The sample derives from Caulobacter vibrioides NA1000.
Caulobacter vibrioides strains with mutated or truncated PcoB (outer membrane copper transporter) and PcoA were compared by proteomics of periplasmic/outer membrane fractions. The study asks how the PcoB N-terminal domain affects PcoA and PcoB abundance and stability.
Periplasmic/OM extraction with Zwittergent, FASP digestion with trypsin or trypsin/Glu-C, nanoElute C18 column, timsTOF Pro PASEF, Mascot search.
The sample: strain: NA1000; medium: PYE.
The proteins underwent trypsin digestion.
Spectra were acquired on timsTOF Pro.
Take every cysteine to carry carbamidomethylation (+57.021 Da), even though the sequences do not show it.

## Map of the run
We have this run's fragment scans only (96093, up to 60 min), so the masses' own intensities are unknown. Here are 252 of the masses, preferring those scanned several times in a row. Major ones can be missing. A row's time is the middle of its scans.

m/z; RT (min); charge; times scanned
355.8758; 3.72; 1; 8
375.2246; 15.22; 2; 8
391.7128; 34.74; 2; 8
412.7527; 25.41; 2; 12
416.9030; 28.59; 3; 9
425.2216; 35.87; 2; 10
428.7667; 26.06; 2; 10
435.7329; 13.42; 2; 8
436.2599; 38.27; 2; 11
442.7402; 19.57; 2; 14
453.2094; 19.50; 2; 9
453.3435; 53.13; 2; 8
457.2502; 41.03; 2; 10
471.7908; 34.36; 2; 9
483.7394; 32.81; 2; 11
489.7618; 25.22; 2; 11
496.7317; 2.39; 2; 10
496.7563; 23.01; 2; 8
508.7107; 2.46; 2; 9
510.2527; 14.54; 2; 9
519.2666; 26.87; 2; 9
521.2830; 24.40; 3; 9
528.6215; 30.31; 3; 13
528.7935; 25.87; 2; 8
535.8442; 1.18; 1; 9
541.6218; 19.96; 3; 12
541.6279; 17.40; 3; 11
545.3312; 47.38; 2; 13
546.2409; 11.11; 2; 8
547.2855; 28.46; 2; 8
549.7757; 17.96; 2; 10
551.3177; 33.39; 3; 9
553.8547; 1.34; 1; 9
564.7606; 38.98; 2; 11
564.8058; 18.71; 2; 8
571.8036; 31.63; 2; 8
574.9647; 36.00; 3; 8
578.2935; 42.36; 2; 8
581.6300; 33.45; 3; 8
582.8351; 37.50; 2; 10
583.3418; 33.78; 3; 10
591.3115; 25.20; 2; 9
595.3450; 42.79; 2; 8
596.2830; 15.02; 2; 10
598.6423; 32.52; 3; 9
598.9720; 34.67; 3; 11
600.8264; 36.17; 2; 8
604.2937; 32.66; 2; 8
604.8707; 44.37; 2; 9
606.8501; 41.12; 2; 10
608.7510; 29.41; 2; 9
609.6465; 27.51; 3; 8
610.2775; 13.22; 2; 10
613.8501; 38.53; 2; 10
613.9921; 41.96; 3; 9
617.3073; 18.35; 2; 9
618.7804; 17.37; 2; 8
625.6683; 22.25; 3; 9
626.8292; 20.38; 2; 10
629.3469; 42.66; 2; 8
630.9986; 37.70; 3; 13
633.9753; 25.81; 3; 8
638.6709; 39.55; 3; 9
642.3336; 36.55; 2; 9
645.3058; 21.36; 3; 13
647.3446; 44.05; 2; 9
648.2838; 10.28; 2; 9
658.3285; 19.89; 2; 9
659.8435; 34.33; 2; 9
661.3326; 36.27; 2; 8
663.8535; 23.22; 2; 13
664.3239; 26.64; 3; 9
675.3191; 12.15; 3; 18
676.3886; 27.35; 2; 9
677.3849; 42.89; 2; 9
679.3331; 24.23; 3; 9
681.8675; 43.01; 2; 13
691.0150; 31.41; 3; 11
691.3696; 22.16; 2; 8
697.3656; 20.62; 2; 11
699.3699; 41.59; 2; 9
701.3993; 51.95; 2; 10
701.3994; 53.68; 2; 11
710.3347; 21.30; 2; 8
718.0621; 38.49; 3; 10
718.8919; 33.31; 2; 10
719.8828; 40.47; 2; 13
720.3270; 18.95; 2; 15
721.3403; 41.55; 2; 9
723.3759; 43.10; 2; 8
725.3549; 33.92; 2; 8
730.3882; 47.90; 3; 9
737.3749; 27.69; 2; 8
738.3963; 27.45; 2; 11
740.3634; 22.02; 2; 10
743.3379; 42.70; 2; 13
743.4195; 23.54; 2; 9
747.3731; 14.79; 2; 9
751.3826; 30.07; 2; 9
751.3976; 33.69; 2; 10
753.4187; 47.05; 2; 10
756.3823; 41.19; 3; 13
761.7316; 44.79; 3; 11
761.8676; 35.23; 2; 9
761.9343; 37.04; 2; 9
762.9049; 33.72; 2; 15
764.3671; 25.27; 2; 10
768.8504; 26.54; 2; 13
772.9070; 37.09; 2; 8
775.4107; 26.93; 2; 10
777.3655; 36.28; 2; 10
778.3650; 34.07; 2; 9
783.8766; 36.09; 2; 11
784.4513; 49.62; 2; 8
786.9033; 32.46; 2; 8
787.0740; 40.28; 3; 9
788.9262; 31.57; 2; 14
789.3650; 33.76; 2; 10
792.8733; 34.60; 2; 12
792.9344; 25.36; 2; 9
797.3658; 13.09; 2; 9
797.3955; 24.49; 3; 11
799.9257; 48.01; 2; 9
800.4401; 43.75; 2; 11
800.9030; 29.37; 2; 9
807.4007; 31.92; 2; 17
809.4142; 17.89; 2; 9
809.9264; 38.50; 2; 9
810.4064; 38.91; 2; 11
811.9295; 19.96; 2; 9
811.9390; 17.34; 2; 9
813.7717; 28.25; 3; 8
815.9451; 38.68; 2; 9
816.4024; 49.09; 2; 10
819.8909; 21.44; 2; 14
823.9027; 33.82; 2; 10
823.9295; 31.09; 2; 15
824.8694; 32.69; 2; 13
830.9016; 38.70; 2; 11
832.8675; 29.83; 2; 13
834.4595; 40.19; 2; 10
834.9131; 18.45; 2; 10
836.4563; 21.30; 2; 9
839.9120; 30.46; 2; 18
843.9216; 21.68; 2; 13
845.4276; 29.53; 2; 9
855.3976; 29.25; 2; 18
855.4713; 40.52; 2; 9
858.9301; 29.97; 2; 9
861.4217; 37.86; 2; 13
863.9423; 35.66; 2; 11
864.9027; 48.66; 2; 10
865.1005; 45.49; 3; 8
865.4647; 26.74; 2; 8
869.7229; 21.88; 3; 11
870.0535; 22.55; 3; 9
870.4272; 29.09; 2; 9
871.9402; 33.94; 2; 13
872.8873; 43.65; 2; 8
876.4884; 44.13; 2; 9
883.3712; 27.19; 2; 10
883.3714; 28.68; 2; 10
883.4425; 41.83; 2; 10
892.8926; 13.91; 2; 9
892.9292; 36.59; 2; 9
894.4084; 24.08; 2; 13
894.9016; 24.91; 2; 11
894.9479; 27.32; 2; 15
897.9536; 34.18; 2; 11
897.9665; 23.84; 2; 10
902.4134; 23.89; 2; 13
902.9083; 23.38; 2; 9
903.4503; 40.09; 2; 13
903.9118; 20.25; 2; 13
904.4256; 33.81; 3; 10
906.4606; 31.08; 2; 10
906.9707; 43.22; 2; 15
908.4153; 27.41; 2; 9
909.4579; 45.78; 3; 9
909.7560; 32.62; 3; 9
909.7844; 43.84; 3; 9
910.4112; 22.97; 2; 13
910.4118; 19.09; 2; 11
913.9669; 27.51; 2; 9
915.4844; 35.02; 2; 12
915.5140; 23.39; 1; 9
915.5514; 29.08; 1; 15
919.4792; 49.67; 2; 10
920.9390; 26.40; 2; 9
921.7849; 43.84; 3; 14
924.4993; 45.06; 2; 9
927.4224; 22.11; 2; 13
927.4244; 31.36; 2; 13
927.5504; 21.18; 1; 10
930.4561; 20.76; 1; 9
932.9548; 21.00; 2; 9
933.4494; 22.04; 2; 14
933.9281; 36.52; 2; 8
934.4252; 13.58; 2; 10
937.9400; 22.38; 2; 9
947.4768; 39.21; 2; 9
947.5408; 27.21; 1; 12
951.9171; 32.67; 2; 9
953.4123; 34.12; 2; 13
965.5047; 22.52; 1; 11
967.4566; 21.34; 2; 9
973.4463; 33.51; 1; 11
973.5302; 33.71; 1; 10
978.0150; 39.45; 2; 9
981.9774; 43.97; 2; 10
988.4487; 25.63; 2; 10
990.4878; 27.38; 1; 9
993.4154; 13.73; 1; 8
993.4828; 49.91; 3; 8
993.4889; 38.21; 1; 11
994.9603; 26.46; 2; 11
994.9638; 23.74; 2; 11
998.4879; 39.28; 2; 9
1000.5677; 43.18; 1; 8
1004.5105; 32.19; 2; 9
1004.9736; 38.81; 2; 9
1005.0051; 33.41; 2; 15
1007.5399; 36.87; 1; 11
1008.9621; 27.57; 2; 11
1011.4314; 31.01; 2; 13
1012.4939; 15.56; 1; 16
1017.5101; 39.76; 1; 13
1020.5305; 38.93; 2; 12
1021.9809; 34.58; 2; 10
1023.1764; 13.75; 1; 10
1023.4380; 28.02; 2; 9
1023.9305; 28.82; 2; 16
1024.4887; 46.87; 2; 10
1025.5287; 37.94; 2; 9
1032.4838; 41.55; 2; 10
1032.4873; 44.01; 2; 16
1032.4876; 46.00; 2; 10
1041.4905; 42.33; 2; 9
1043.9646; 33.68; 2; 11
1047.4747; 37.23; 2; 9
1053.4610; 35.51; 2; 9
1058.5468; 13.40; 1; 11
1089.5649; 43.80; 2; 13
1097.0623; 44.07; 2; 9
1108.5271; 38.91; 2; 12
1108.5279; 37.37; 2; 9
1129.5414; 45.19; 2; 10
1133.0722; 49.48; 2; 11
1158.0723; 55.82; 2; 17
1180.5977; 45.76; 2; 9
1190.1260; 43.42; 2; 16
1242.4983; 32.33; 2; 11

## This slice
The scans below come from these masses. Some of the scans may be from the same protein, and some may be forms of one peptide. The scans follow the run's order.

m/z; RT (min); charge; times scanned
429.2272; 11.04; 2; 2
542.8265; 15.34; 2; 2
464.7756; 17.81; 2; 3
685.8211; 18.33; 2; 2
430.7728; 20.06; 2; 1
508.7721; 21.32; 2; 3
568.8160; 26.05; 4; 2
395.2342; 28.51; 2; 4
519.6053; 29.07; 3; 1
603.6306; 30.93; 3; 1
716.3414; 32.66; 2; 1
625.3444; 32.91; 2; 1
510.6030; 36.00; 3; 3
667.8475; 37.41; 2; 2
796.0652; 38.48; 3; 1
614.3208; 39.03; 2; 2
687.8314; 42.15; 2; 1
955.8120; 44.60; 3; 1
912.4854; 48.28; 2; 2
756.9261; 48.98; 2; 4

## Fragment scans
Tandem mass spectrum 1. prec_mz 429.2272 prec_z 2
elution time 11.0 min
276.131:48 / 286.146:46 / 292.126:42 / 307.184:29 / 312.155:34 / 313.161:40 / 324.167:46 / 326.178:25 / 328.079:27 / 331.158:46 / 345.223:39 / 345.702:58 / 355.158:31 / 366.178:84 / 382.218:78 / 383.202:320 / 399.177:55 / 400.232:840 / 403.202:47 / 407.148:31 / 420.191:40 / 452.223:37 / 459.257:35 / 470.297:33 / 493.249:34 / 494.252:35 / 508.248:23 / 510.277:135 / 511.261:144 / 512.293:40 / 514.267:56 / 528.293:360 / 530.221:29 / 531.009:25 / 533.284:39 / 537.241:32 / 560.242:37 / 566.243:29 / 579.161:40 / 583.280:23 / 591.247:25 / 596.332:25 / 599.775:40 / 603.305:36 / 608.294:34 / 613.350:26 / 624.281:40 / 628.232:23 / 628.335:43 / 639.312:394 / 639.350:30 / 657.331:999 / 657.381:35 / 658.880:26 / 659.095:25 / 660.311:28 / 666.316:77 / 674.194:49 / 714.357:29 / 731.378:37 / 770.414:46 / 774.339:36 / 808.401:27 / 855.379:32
Interpretation: SLEQPQR
Est. probability: 99%
Runners-up: none
Protein: Uncharacterized protein (CCNA_03082, A0A0H3CDW3)
Ions assigned: 657.331 y5, 400.232 y3, 639.312 y5-H2O, 528.293 y4, 383.202 y3-NH3, 511.261 y4-NH3, 510.277 y4-H2O, 382.218 y3-H2O, 666.316 b6-NH3, 286.146 y2-NH3, 770.414 y6, 312.155 b3-H2O, 355.158 EQP internal

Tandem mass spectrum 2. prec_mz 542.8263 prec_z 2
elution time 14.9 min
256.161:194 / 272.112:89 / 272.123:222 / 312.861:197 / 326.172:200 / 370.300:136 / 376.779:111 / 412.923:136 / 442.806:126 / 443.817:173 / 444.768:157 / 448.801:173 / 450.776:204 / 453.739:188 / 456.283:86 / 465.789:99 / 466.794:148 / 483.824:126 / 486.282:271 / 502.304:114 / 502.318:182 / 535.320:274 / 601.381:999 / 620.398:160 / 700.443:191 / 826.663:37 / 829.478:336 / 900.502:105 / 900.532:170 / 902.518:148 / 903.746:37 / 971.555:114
Interpretation: IAAEVVAQKR
Est. probability: 99%
Runners-up: none
Protein: 1-deoxy-D-xylulose 5-phosphate reductoisomerase (dxr, B8GWR7)
Ions assigned: 601.381 y5, 829.478 y7, 486.282 y9 2+, 272.123 AAE internal, 256.161 b3, 700.443 y6, 900.532 y8, 502.304 y4, 971.555 y9

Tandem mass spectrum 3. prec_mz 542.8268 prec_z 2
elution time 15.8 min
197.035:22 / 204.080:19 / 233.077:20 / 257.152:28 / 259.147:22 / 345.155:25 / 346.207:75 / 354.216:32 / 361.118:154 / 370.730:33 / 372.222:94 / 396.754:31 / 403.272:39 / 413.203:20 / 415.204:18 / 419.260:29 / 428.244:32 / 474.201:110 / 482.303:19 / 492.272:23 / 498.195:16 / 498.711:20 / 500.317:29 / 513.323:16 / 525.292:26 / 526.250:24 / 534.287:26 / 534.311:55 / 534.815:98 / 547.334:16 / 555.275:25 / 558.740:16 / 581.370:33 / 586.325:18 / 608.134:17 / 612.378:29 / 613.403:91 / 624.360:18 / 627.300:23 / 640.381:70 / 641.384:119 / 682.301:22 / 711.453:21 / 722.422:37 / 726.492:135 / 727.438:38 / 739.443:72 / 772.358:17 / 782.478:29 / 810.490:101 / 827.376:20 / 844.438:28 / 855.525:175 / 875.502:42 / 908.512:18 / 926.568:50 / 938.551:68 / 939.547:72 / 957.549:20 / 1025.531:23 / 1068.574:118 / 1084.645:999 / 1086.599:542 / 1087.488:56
Interpretation: RIAAEVVAQK
Est. probability: 90%
Runners-up: none
Protein: 1-deoxy-D-xylulose 5-phosphate reductoisomerase (dxr, B8GWR7)
Ions assigned: 1084.645 precursor, 810.490 b8, 346.207 y3, 939.547 b9 iso1, 739.443 b7, 640.381 b6, 938.551 b9, 534.311 precursor-NH3 2+, 722.422 b7-NH3, 428.244 y4-NH3, 711.453 a7
Looks chimeric with: CAEILKPGAK, 2+, precursor 543.80. Ions: 361.118 b3, 474.201 b4, 613.403 y6, 726.492 y7, 926.568 y9

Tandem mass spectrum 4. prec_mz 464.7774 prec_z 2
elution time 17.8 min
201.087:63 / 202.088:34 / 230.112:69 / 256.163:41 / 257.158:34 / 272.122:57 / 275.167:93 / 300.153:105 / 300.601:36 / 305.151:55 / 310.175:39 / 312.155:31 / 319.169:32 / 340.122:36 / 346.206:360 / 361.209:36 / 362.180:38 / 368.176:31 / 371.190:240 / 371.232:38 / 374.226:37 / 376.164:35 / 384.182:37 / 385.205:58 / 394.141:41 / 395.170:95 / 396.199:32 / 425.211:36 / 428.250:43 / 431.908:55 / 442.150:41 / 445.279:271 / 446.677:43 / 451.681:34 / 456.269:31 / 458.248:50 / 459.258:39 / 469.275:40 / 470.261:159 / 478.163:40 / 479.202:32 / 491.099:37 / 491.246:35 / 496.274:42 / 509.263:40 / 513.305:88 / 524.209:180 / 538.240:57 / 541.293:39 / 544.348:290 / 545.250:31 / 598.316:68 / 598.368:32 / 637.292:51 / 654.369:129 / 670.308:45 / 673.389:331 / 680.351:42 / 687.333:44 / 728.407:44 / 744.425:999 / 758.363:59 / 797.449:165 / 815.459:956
Against scan 2, this peptide measures about 156.10 Da lighter. The peaks in common include that scan's b3. Shifted by that mass: that scan's y4 to 346.206 (y3 here), y5 to 445.279 (y4 here), y6 to 544.348 (y5 here), y7 to 673.389 (y6 here), y8 to 744.425 (y7 here).
Interpretation: IAAEVVAQK
Est. probability: 99%
Runners-up: none
Protein: 1-deoxy-D-xylulose 5-phosphate reductoisomerase (dxr, B8GWR7)
Ions assigned: 744.425 y7, 815.459 y8, 346.206 y3, 673.389 y6, 544.348 y5, 445.279 y4, 371.190 AAEV internal, 797.449 y8-H2O, 654.369 b7, 300.153 AEV internal, 275.167 y2, 201.087 AE internal, 385.205 b4, 272.122 AAE internal, 428.250 y4-NH3, 256.163 b3, 257.158 y2-H2O, 456.269 precursor-NH3 2+
Looks chimeric with: DAAHEIANDPDVK, 3+, precursor 465.56. Ions: 361.209 y3, 524.209 b5, 637.292 b6, 758.363 y7

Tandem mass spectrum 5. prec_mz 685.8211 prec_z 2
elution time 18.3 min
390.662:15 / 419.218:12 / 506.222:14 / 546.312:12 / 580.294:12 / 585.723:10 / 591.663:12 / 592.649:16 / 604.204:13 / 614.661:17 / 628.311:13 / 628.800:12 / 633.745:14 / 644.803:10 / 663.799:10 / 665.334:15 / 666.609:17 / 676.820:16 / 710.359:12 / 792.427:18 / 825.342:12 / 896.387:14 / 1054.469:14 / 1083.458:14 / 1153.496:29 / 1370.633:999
Interpretation: DRDGAFYAGEAAK
Est. probability: 90%
Runners-up: none
Protein: Hydrolase, nudix family (CCNA_02407, A0A0H3CAK3)
Ions assigned: 1370.633 precursor, 1153.496 b11, 676.820 precursor-H2O 2+, 896.387 b8, 628.311 y12 2+, 825.342 b7

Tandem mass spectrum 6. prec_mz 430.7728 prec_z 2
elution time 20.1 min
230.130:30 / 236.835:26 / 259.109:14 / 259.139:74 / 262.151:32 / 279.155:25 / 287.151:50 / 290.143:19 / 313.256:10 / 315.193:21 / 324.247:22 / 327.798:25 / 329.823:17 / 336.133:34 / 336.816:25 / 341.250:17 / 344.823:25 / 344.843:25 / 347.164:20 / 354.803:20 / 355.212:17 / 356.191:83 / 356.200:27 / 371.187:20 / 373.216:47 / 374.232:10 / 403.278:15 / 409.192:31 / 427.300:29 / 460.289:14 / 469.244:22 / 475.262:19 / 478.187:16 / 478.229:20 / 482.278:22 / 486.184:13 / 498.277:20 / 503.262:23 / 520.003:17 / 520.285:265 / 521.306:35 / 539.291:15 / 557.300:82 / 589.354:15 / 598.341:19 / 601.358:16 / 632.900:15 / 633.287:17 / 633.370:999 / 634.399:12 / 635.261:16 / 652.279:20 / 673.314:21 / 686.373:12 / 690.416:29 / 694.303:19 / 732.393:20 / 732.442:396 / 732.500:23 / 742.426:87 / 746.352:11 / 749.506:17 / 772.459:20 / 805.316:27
Interpretation: KVIFPTR
Est. probability: 98%
Runners-up: none
Protein: Hydrolase, nudix family (CCNA_02407, A0A0H3CAK3)
Ions assigned: 633.370 y5, 732.442 y6, 520.285 y4, 356.191 y3-NH3, 259.139 y2-NH3, 373.216 y3, 503.262 y4-NH3, 341.250 b3, 355.212 y3-H2O, 313.256 a3

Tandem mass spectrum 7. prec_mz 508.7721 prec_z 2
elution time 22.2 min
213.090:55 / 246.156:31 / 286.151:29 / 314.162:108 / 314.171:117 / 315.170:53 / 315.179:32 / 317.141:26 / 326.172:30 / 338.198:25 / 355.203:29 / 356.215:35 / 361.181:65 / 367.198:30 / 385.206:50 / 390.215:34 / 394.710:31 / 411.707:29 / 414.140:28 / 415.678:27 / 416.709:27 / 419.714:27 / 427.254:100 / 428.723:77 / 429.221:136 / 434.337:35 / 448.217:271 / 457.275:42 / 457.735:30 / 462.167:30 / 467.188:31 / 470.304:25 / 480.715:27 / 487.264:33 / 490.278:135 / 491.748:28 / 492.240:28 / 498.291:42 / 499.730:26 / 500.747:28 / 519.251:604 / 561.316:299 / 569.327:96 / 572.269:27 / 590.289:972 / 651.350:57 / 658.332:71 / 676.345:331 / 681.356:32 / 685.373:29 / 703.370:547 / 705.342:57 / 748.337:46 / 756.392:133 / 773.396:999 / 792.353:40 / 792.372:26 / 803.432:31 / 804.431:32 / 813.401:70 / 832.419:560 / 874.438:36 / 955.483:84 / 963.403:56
Interpretation: ALELAASGER
Est. probability: 99%
Runners-up: none
Protein: Hydrolase, nudix family (CCNA_02407, A0A0H3CAK3)
Ions assigned: 590.289 y6, 519.251 y5, 832.419 y8, 703.370 y7, 448.217 y4, 314.171 b3, 427.254 b4, 569.327 b6, 361.181 y3, 385.206 ELAA internal, 498.291 b5, 356.215 LEL internal, 286.151 y2-H2O, 416.709 y8 2+
Looks chimeric with: GSTPDAMLAR, 2+, precursor 509.75. Ions: 246.156 y2, 490.278 y4, 561.316 y5, 676.345 y6, 773.396 y7, 874.438 y8

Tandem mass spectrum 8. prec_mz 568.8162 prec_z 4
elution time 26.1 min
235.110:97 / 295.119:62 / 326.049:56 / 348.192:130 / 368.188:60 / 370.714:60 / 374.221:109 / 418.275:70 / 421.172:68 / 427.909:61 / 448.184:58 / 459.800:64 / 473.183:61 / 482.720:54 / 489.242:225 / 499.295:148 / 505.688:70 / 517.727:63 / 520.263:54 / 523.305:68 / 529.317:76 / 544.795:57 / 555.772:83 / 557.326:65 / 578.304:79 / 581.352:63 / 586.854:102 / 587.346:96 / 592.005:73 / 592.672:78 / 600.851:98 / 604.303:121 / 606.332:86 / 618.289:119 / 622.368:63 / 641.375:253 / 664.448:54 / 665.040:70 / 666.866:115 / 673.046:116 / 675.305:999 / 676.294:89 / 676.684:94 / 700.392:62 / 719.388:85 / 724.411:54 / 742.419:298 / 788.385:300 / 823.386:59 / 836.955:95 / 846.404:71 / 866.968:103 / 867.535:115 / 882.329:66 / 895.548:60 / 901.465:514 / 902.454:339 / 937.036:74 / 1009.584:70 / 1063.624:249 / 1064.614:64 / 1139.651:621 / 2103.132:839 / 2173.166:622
Interpretation: VASGSVVLRPVPAHCTAAGVPAR
Est. probability: 90%
Runners-up: none
Protein: Serine acetyltransferase (CCNA_02734, A0A0H3CBB9)
Ions assigned: 2173.166 y22, 902.454 y9, 742.419 y8, 641.375 y7, 499.295 y5, 604.303 y12 2+, 836.955 y16 2+, 555.772 y11 2+, 520.263 y10 2+, 724.411 y8-H2O

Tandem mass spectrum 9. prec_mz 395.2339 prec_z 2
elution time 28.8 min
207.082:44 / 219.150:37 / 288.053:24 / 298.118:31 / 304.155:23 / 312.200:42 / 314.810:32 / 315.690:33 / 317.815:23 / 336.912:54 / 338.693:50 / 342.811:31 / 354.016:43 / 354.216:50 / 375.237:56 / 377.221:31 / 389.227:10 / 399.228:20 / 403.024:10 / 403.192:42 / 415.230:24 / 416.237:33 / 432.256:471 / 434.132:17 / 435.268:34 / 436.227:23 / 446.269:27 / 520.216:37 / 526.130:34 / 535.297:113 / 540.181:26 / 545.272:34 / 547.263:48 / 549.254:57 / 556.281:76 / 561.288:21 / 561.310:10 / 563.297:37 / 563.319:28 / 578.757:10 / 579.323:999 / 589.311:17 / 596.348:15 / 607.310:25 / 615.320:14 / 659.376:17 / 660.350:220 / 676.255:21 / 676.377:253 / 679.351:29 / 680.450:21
Interpretation: LPFGTVR
Est. probability: 98%
Runners-up: none
Protein: PiuB-family transmembrane transporter (CCNA_03022, A0A0H3CDQ3)
Ions assigned: 579.323 y5, 432.256 y4, 676.377 y6, 375.237 y3, 338.693 y6 2+, 415.230 b4, 561.310 y5-H2O

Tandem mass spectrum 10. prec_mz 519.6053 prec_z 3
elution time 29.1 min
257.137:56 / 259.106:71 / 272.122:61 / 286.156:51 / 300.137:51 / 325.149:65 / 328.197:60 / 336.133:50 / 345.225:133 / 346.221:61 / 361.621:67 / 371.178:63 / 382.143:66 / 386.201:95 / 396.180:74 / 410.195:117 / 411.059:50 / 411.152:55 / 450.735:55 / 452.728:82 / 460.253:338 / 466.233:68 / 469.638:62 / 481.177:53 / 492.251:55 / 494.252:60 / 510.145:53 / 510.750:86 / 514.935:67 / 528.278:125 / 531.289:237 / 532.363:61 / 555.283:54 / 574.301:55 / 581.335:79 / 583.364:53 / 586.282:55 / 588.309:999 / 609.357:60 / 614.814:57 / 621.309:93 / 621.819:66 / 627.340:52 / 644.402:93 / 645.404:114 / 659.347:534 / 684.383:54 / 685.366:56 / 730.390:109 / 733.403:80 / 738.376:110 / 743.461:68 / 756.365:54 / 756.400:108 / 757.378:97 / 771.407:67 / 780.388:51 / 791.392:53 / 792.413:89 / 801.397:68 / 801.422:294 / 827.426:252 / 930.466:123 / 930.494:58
Interpretation: AGLAGTGVEAAAGADAVR
Est. probability: 99%
Runners-up: none
Protein: 1-deoxy-D-xylulose 5-phosphate reductoisomerase (dxr, B8GWR7)
Ions assigned: 588.309 y6, 659.347 y7, 460.253 y4, 801.422 y9, 827.426 b10, 531.289 y5, 345.225 y3, 528.278 b7, 930.466 y10, 738.376 b9-H2O, 730.390 y8, 272.122 EAA internal, 328.197 y3-NH3

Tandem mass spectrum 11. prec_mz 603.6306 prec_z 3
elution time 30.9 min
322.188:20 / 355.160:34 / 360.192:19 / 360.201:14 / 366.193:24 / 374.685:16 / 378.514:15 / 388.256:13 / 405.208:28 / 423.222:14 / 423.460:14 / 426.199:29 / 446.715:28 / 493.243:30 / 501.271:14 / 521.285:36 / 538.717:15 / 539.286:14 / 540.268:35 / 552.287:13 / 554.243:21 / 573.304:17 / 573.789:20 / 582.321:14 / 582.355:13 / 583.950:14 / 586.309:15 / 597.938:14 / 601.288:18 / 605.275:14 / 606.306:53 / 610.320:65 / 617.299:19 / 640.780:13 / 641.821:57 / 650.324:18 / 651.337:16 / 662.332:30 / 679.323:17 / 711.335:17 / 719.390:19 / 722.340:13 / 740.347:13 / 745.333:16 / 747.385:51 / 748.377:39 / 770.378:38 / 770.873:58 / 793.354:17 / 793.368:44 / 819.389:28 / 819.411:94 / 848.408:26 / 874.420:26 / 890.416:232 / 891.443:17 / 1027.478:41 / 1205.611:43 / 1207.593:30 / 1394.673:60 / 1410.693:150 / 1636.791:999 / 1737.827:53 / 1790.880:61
Interpretation: ATPEQAIAHPNWSMGAK
Est. probability: 99%
Runners-up: none
Protein: 1-deoxy-D-xylulose 5-phosphate reductoisomerase (dxr, B8GWR7)
Ions assigned: 1636.791 y15, 890.416 y8, 1410.693 y13, 610.320 PEQAIA internal, 770.873 y14 2+ iso1, 641.821 y12 2+, 606.306 y11 2+, 1737.827 y16, 793.368 y7, 1027.478 y9, 770.378 y14 2+, 355.160 PEQ internal, 493.243 y5, 426.199 PEQA internal, 322.188 IAH internal, 679.323 y6, 539.286 PEQAI internal

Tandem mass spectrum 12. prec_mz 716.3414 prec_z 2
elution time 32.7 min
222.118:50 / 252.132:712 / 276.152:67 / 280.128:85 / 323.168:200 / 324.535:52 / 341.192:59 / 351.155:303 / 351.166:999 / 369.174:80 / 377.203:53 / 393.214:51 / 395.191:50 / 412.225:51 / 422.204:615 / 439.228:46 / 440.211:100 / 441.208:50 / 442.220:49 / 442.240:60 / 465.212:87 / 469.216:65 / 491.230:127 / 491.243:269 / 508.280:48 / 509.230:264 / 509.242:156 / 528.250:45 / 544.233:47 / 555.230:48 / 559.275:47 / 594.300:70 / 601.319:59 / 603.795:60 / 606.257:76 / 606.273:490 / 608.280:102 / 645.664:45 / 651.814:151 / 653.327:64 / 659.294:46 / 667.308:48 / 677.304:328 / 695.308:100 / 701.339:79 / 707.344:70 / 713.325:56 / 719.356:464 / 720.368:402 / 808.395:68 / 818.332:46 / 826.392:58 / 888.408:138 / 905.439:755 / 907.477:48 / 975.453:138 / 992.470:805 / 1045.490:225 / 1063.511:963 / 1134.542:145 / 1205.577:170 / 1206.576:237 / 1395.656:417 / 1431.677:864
Interpretation: EPAAASWLDNTEK
Est. probability: 99%
Runners-up: none
Protein: Uncharacterized protein (CCNA_03082, A0A0H3CDW3)
Ions assigned: 351.166 b4-H2O, 1063.511 y9, 1431.677 precursor, 992.470 y8, 905.439 y7, 422.204 b5-H2O, 606.273 y5, 719.356 y6, 491.243 y4, 509.230 b6-H2O, 1206.576 y11 iso1, 1045.490 y9-H2O, 1205.577 y11, 651.814 y12 2+, 1134.542 y10, 888.408 y7-NH3, 975.453 y8-NH3, 440.211 b5, 695.308 b7-H2O, 280.128 b3-H2O, 369.174 b4, 701.339 y6-H2O, 594.300 y11-H2O 2+, 707.344 precursor-H2O 2+, 808.395 b8-H2O, 276.152 y2, 713.325 b7, 377.203 y3

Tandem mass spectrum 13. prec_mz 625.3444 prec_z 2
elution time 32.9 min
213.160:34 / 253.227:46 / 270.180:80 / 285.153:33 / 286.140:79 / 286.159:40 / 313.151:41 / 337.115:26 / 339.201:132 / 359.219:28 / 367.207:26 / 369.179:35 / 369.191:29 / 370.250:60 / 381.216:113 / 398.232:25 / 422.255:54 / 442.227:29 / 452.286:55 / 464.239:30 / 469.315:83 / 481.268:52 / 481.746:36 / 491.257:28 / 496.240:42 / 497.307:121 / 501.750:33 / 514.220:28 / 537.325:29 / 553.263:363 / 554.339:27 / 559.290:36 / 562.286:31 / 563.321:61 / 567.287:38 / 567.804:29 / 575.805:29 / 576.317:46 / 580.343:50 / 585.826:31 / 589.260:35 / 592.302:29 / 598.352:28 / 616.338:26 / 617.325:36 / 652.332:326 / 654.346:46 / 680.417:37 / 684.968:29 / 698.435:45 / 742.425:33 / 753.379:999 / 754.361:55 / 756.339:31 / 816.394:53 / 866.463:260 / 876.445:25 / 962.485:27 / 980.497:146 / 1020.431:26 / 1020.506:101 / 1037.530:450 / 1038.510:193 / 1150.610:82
Interpretation: VLGNITVGDYAK
Est. probability: 99%
Runners-up: none
Protein: Serine acetyltransferase (CCNA_02734, A0A0H3CBB9)
Ions assigned: 753.379 y7, 1037.530 y10, 553.263 y5, 652.332 y6, 866.463 y8, 980.497 y9, 497.307 b5, 381.216 y3, 1020.506 y10-NH3, 469.315 a5, 1150.610 y11, 270.180 b3, 580.343 b6-H2O, 496.240 y4, 567.287 y11-NH3 2+, 481.746 y9-H2O 2+, 213.160 b2, 575.805 y11 2+, 598.352 b6, 962.485 y9-H2O, 616.338 precursor-H2O 2+

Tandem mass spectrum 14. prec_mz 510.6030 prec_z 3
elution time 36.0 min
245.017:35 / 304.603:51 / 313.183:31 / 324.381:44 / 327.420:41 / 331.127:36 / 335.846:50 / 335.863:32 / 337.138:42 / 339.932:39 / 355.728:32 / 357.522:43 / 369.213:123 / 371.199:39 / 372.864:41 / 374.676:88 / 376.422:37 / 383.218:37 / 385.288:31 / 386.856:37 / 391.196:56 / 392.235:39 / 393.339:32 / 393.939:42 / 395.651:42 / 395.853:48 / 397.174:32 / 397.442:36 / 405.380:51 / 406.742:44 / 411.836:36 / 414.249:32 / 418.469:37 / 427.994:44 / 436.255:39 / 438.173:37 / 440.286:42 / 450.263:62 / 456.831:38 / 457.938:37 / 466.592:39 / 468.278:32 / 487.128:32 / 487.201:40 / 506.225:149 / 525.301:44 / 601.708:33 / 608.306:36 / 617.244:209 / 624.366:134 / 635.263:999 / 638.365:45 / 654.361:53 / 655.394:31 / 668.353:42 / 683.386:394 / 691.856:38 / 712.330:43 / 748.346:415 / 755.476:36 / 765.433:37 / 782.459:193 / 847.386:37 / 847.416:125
Interpretation: WKPSLAVIEDESR
Est. probability: 99%
Runners-up: none
Protein: 1-deoxy-D-xylulose 5-phosphate reductoisomerase (dxr, B8GWR7)
Ions assigned: 635.263 y5, 748.346 y6, 683.386 b6, 617.244 y5-H2O, 782.459 b7, 506.225 y4, 847.416 y7, 369.213 PSLA internal, 374.676 y6 2+, 391.196 y3, 487.201 IEDE internal, 383.218 b7-NH3 2+, 765.433 b7-NH3, 608.306 y11 2+, 468.278 PSLAV internal, 655.394 a6

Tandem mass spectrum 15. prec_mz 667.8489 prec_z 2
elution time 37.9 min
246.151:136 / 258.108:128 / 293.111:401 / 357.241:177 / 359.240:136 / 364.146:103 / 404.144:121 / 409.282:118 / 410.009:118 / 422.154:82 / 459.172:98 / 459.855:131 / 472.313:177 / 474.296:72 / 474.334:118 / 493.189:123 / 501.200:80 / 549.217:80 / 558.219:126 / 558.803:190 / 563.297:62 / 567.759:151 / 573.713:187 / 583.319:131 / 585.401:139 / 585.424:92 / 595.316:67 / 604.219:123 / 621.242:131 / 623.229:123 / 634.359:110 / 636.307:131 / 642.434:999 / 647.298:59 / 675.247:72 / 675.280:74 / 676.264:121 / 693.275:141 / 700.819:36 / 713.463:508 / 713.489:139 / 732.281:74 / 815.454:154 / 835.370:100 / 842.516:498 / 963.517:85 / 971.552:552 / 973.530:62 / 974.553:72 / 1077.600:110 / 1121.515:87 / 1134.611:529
Interpretation: EAYEEAGILLAR
Est. probability: 99%
Runners-up: none
Protein: Hydrolase, nudix family (CCNA_02407, A0A0H3CAK3)
Ions assigned: 642.434 y6, 971.552 y9, 1134.611 y10, 713.463 y7, 842.516 y8, 293.111 YE internal, 558.803 y10-H2O 2+, 357.241 y7 2+, 693.275 b6, 585.401 y5, 359.240 y3, 258.108 EAG internal, 493.189 b4, 604.219 b5-H2O, 404.144 YEE-H2O internal, 364.146 b3, 422.154 YEE internal, 732.281 b7-H2O

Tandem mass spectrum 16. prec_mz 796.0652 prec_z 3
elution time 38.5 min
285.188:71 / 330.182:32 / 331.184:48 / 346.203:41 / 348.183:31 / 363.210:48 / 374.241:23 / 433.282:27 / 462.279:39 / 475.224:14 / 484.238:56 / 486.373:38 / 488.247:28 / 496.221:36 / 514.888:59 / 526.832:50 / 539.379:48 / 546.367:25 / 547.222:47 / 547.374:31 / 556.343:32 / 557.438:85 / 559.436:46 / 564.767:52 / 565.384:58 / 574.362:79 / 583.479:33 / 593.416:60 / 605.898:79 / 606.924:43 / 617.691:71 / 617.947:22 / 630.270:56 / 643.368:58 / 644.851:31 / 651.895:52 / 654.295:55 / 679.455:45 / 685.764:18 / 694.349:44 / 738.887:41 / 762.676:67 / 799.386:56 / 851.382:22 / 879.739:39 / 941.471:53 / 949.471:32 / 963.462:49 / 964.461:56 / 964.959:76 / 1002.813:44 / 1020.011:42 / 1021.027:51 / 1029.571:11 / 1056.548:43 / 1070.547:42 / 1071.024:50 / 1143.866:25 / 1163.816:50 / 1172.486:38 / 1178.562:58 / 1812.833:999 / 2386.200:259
Interpretation: FTVLLPGQTEHVDVTCTGGQAR
Est. probability: 60%
Runners-up: anything else [40%]
Protein: Uncharacterized protein (CCNA_03082, A0A0H3CDW3), if the peptide is right
Ions assigned: 1812.833 y17, 2386.200 precursor, 574.362 b5, 1071.024 b20 2+, 963.462 y18 2+, 1020.011 y19 2+, 330.182 b3-H2O, 546.367 a5

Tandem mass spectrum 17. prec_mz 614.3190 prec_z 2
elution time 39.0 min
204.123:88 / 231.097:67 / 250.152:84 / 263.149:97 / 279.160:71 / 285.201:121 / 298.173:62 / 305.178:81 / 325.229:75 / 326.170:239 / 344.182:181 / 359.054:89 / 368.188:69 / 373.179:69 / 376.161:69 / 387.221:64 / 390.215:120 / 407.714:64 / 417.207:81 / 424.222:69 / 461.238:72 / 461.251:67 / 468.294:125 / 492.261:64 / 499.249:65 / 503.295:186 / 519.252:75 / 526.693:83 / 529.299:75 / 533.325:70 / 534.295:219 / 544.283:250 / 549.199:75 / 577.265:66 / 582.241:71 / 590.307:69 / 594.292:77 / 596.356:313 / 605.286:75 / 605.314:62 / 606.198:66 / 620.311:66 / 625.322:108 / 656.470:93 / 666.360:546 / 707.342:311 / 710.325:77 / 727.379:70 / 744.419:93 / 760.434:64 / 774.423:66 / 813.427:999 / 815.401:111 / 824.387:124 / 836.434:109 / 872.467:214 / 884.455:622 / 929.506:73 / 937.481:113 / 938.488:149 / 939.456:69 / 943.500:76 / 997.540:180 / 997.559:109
Interpretation: ETLAFYLQSR
Est. probability: 99%
Runners-up: none
Protein: Serine acetyltransferase (CCNA_02734, A0A0H3CBB9)
Ions assigned: 813.427 y6, 884.455 y7, 666.360 y5, 707.342 b6-H2O, 544.283 b5-H2O, 326.170 b3-H2O, 503.295 y4, 344.182 b3, 997.540 y8, 390.215 y3, 373.179 y3-NH3, 424.222 FYL internal, 231.097 b2, 605.314 precursor-H2O 2+

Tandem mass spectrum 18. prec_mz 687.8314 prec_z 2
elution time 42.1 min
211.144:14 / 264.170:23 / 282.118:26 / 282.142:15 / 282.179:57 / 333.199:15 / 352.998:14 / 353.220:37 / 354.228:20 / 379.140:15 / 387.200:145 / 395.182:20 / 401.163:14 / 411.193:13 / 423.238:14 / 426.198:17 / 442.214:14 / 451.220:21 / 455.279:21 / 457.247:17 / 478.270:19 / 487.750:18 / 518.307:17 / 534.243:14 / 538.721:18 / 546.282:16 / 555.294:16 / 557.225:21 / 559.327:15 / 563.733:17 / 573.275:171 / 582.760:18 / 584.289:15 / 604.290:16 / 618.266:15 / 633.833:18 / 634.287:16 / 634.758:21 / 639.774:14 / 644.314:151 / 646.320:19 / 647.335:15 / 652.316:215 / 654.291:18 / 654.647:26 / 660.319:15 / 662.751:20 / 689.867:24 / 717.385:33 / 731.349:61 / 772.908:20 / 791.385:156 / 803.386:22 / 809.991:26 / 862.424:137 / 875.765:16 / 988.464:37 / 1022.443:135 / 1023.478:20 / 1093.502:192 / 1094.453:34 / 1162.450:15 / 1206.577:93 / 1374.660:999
Interpretation: APIACAFAWPDR
Est. probability: 99%
Runners-up: none
Protein: 1-deoxy-D-xylulose 5-phosphate reductoisomerase (dxr, B8GWR7)
Ions assigned: 1374.660 precursor, 652.316 y11 2+, 1093.502 y9, 573.275 y4, 791.385 y6, 644.314 y5, 387.200 y3, 862.424 y7, 1022.443 y8, 1206.577 y10, 731.349 b7, 282.179 b3, 353.220 b4, 988.464 b9, 264.170 b3-H2O, 584.289 b6, 660.319 PIACAF internal, 211.144 PI internal, 442.214 PIAC internal

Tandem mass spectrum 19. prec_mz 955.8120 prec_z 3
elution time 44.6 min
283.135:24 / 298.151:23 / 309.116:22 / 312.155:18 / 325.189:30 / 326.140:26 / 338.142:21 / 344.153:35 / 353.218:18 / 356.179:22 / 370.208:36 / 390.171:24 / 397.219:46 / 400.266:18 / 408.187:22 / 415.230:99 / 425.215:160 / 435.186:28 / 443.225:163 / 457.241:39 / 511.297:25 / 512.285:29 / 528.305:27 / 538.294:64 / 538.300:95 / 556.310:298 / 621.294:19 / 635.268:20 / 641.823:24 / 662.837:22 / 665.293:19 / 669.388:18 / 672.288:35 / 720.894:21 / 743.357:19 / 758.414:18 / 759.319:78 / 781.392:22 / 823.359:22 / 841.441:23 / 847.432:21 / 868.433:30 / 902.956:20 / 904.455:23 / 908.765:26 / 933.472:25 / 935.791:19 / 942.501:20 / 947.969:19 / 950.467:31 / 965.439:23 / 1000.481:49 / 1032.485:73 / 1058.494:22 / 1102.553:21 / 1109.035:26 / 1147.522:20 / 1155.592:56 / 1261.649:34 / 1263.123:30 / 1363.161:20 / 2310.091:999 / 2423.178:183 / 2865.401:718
Interpretation: AAGGSVIPVDSEHSAIFQVLQSECAHR
Est. probability: 60%
Runners-up: anything else [40%]
Protein: 1-deoxy-D-xylulose 5-phosphate reductoisomerase (dxr, B8GWR7), if the peptide is right
Ions assigned: 2310.091 y20, 2865.401 precursor, 556.310 b7, 2423.178 y21, 443.225 b6, 425.215 b6-H2O, 415.230 a6, 538.300 b7-H2O, 759.319 y6, 344.153 b5, 672.288 y5, 435.186 y7-H2O 2+, 933.472 b19 2+, 665.293 PVDSEH internal, 312.155 PVD internal

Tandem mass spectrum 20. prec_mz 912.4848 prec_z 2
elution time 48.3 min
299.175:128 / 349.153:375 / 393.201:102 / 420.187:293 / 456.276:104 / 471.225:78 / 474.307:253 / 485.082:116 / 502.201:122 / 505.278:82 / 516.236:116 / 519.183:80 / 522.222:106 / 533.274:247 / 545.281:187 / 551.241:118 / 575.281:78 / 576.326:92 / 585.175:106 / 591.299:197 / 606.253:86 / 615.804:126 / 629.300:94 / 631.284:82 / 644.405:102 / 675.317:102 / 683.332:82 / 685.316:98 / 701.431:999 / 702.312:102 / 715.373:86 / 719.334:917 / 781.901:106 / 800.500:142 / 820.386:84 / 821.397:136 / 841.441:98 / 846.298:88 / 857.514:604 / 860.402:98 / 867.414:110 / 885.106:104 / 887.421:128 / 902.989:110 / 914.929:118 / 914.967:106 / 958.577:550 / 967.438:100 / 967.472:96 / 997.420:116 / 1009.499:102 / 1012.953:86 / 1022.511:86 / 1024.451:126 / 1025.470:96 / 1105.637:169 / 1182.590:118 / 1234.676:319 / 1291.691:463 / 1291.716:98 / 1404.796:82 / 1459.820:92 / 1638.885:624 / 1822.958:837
Interpretation: ANYALGEFTGVGGLTVVR
Est. probability: 99%
Runners-up: none
Protein: Uncharacterized protein (CCNA_03082, A0A0H3CDW3)
Ions assigned: 701.431 y7, 719.334 b7, 1638.885 y16, 857.514 y9, 958.577 y10, 1291.691 y13, 349.153 b3, 1234.676 y12, 420.187 b4, 474.307 y4, 533.274 b5, 1105.637 y11, 800.500 y8, 516.236 b5-NH3, 644.405 y6, 702.312 b7-NH3, 967.438 b9, 505.278 a5, 1404.796 y14

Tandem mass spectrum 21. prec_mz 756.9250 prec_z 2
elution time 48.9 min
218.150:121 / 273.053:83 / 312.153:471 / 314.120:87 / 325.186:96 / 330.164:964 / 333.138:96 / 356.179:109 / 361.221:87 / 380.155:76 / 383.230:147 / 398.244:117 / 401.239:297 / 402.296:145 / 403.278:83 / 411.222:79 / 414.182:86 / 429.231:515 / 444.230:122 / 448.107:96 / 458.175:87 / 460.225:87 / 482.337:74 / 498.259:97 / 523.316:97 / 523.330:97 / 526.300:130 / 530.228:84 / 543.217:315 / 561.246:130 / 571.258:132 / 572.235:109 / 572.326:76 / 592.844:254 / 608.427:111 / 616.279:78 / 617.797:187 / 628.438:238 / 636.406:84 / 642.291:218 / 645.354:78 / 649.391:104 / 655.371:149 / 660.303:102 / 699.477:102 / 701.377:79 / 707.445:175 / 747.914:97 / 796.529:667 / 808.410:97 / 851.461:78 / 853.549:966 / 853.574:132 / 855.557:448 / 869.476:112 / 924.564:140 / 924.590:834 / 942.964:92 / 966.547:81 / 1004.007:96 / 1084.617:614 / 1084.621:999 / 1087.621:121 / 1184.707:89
Interpretation: ESLVCAGPALLAIAK
Est. probability: 99%
Runners-up: none
Protein: 1-deoxy-D-xylulose 5-phosphate reductoisomerase (dxr, B8GWR7)
Ions assigned: 853.549 y9, 330.164 b3, 924.590 y10, 796.529 y8, 1084.617 y11, 429.231 b4, 312.153 b3-H2O, 401.239 a4, 628.438 y6, 642.291 b6-H2O, 571.258 b5-H2O, 444.230 LVCA internal, 218.150 y2, 660.303 b6, 699.477 y7, 747.914 precursor-H2O 2+, 460.225 SLVC internal, 411.222 b4-H2O

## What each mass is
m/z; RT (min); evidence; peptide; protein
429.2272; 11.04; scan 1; SLEQPQR; Uncharacterized protein (A0A0H3CDW3)
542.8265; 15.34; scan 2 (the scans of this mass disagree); IAAEVVAQKR; dxr
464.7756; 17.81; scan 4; IAAEVVAQK; dxr
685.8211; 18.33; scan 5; DRDGAFYAGEAAK; Hydrolase, nudix family (A0A0H3CAK3)
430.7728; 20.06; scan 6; KVIFPTR; Hydrolase, nudix family (A0A0H3CAK3)
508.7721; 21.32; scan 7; ALELAASGER; Hydrolase, nudix family (A0A0H3CAK3)
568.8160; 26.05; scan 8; VASGSVVLRPVPAHCTAAGVPAR; Serine acetyltransferase (A0A0H3CBB9)
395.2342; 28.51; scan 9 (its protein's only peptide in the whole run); LPFGTVR; PiuB-family transmembrane transporter (A0A0H3CDQ3) (rests on one peptide)
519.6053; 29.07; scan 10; AGLAGTGVEAAAGADAVR; dxr
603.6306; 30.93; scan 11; ATPEQAIAHPNWSMGAK; dxr
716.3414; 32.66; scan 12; EPAAASWLDNTEK; Uncharacterized protein (A0A0H3CDW3)
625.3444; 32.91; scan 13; VLGNITVGDYAK; Serine acetyltransferase (A0A0H3CBB9)
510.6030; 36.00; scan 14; WKPSLAVIEDESR; dxr
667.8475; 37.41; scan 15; EAYEEAGILLAR; Hydrolase, nudix family (A0A0H3CAK3)
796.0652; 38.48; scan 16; FTVLLPGQTEHVDVTCTGGQAR (uncertain); Uncharacterized protein (A0A0H3CDW3), if the peptide is right
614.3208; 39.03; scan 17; ETLAFYLQSR; Serine acetyltransferase (A0A0H3CBB9)
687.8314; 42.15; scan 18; APIACAFAWPDR; dxr
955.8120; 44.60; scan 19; AAGGSVIPVDSEHSAIFQVLQSECAHR (uncertain); dxr, if the peptide is right
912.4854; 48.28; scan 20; ANYALGEFTGVGGLTVVR; Uncharacterized protein (A0A0H3CDW3)
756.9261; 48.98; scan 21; ESLVCAGPALLAIAK; dxr

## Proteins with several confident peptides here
- Scans 1, 12 and 20: 3 peptides of Uncharacterized protein (CCNA_03082, A0A0H3CDW3). These scans cover residues 35-47, 61-78 and 163-169 of its 250 residues. Scan 16 may belong here too.
- Scans 2, 3, 4, 10, 11, 14, 18 and 21: 8 peptides of 1-deoxy-D-xylulose 5-phosphate reductoisomerase (dxr, B8GWR7). These scans cover residues 55-67, 73-90, 129-143, 194-210, 271-282 and 386-396 of its 399 residues. Scan 19 may belong here too.
- Scans 5, 6, 7 and 15: 4 peptides of Hydrolase, nudix family (CCNA_02407, A0A0H3CAK3). These scans cover residues 82-106 and 184-200 of its 254 residues.
- Scans 8, 13 and 17: 3 peptides of Serine acetyltransferase (CCNA_02734, A0A0H3CBB9). These scans cover residues 144-153 and 226-260 of its 290 residues.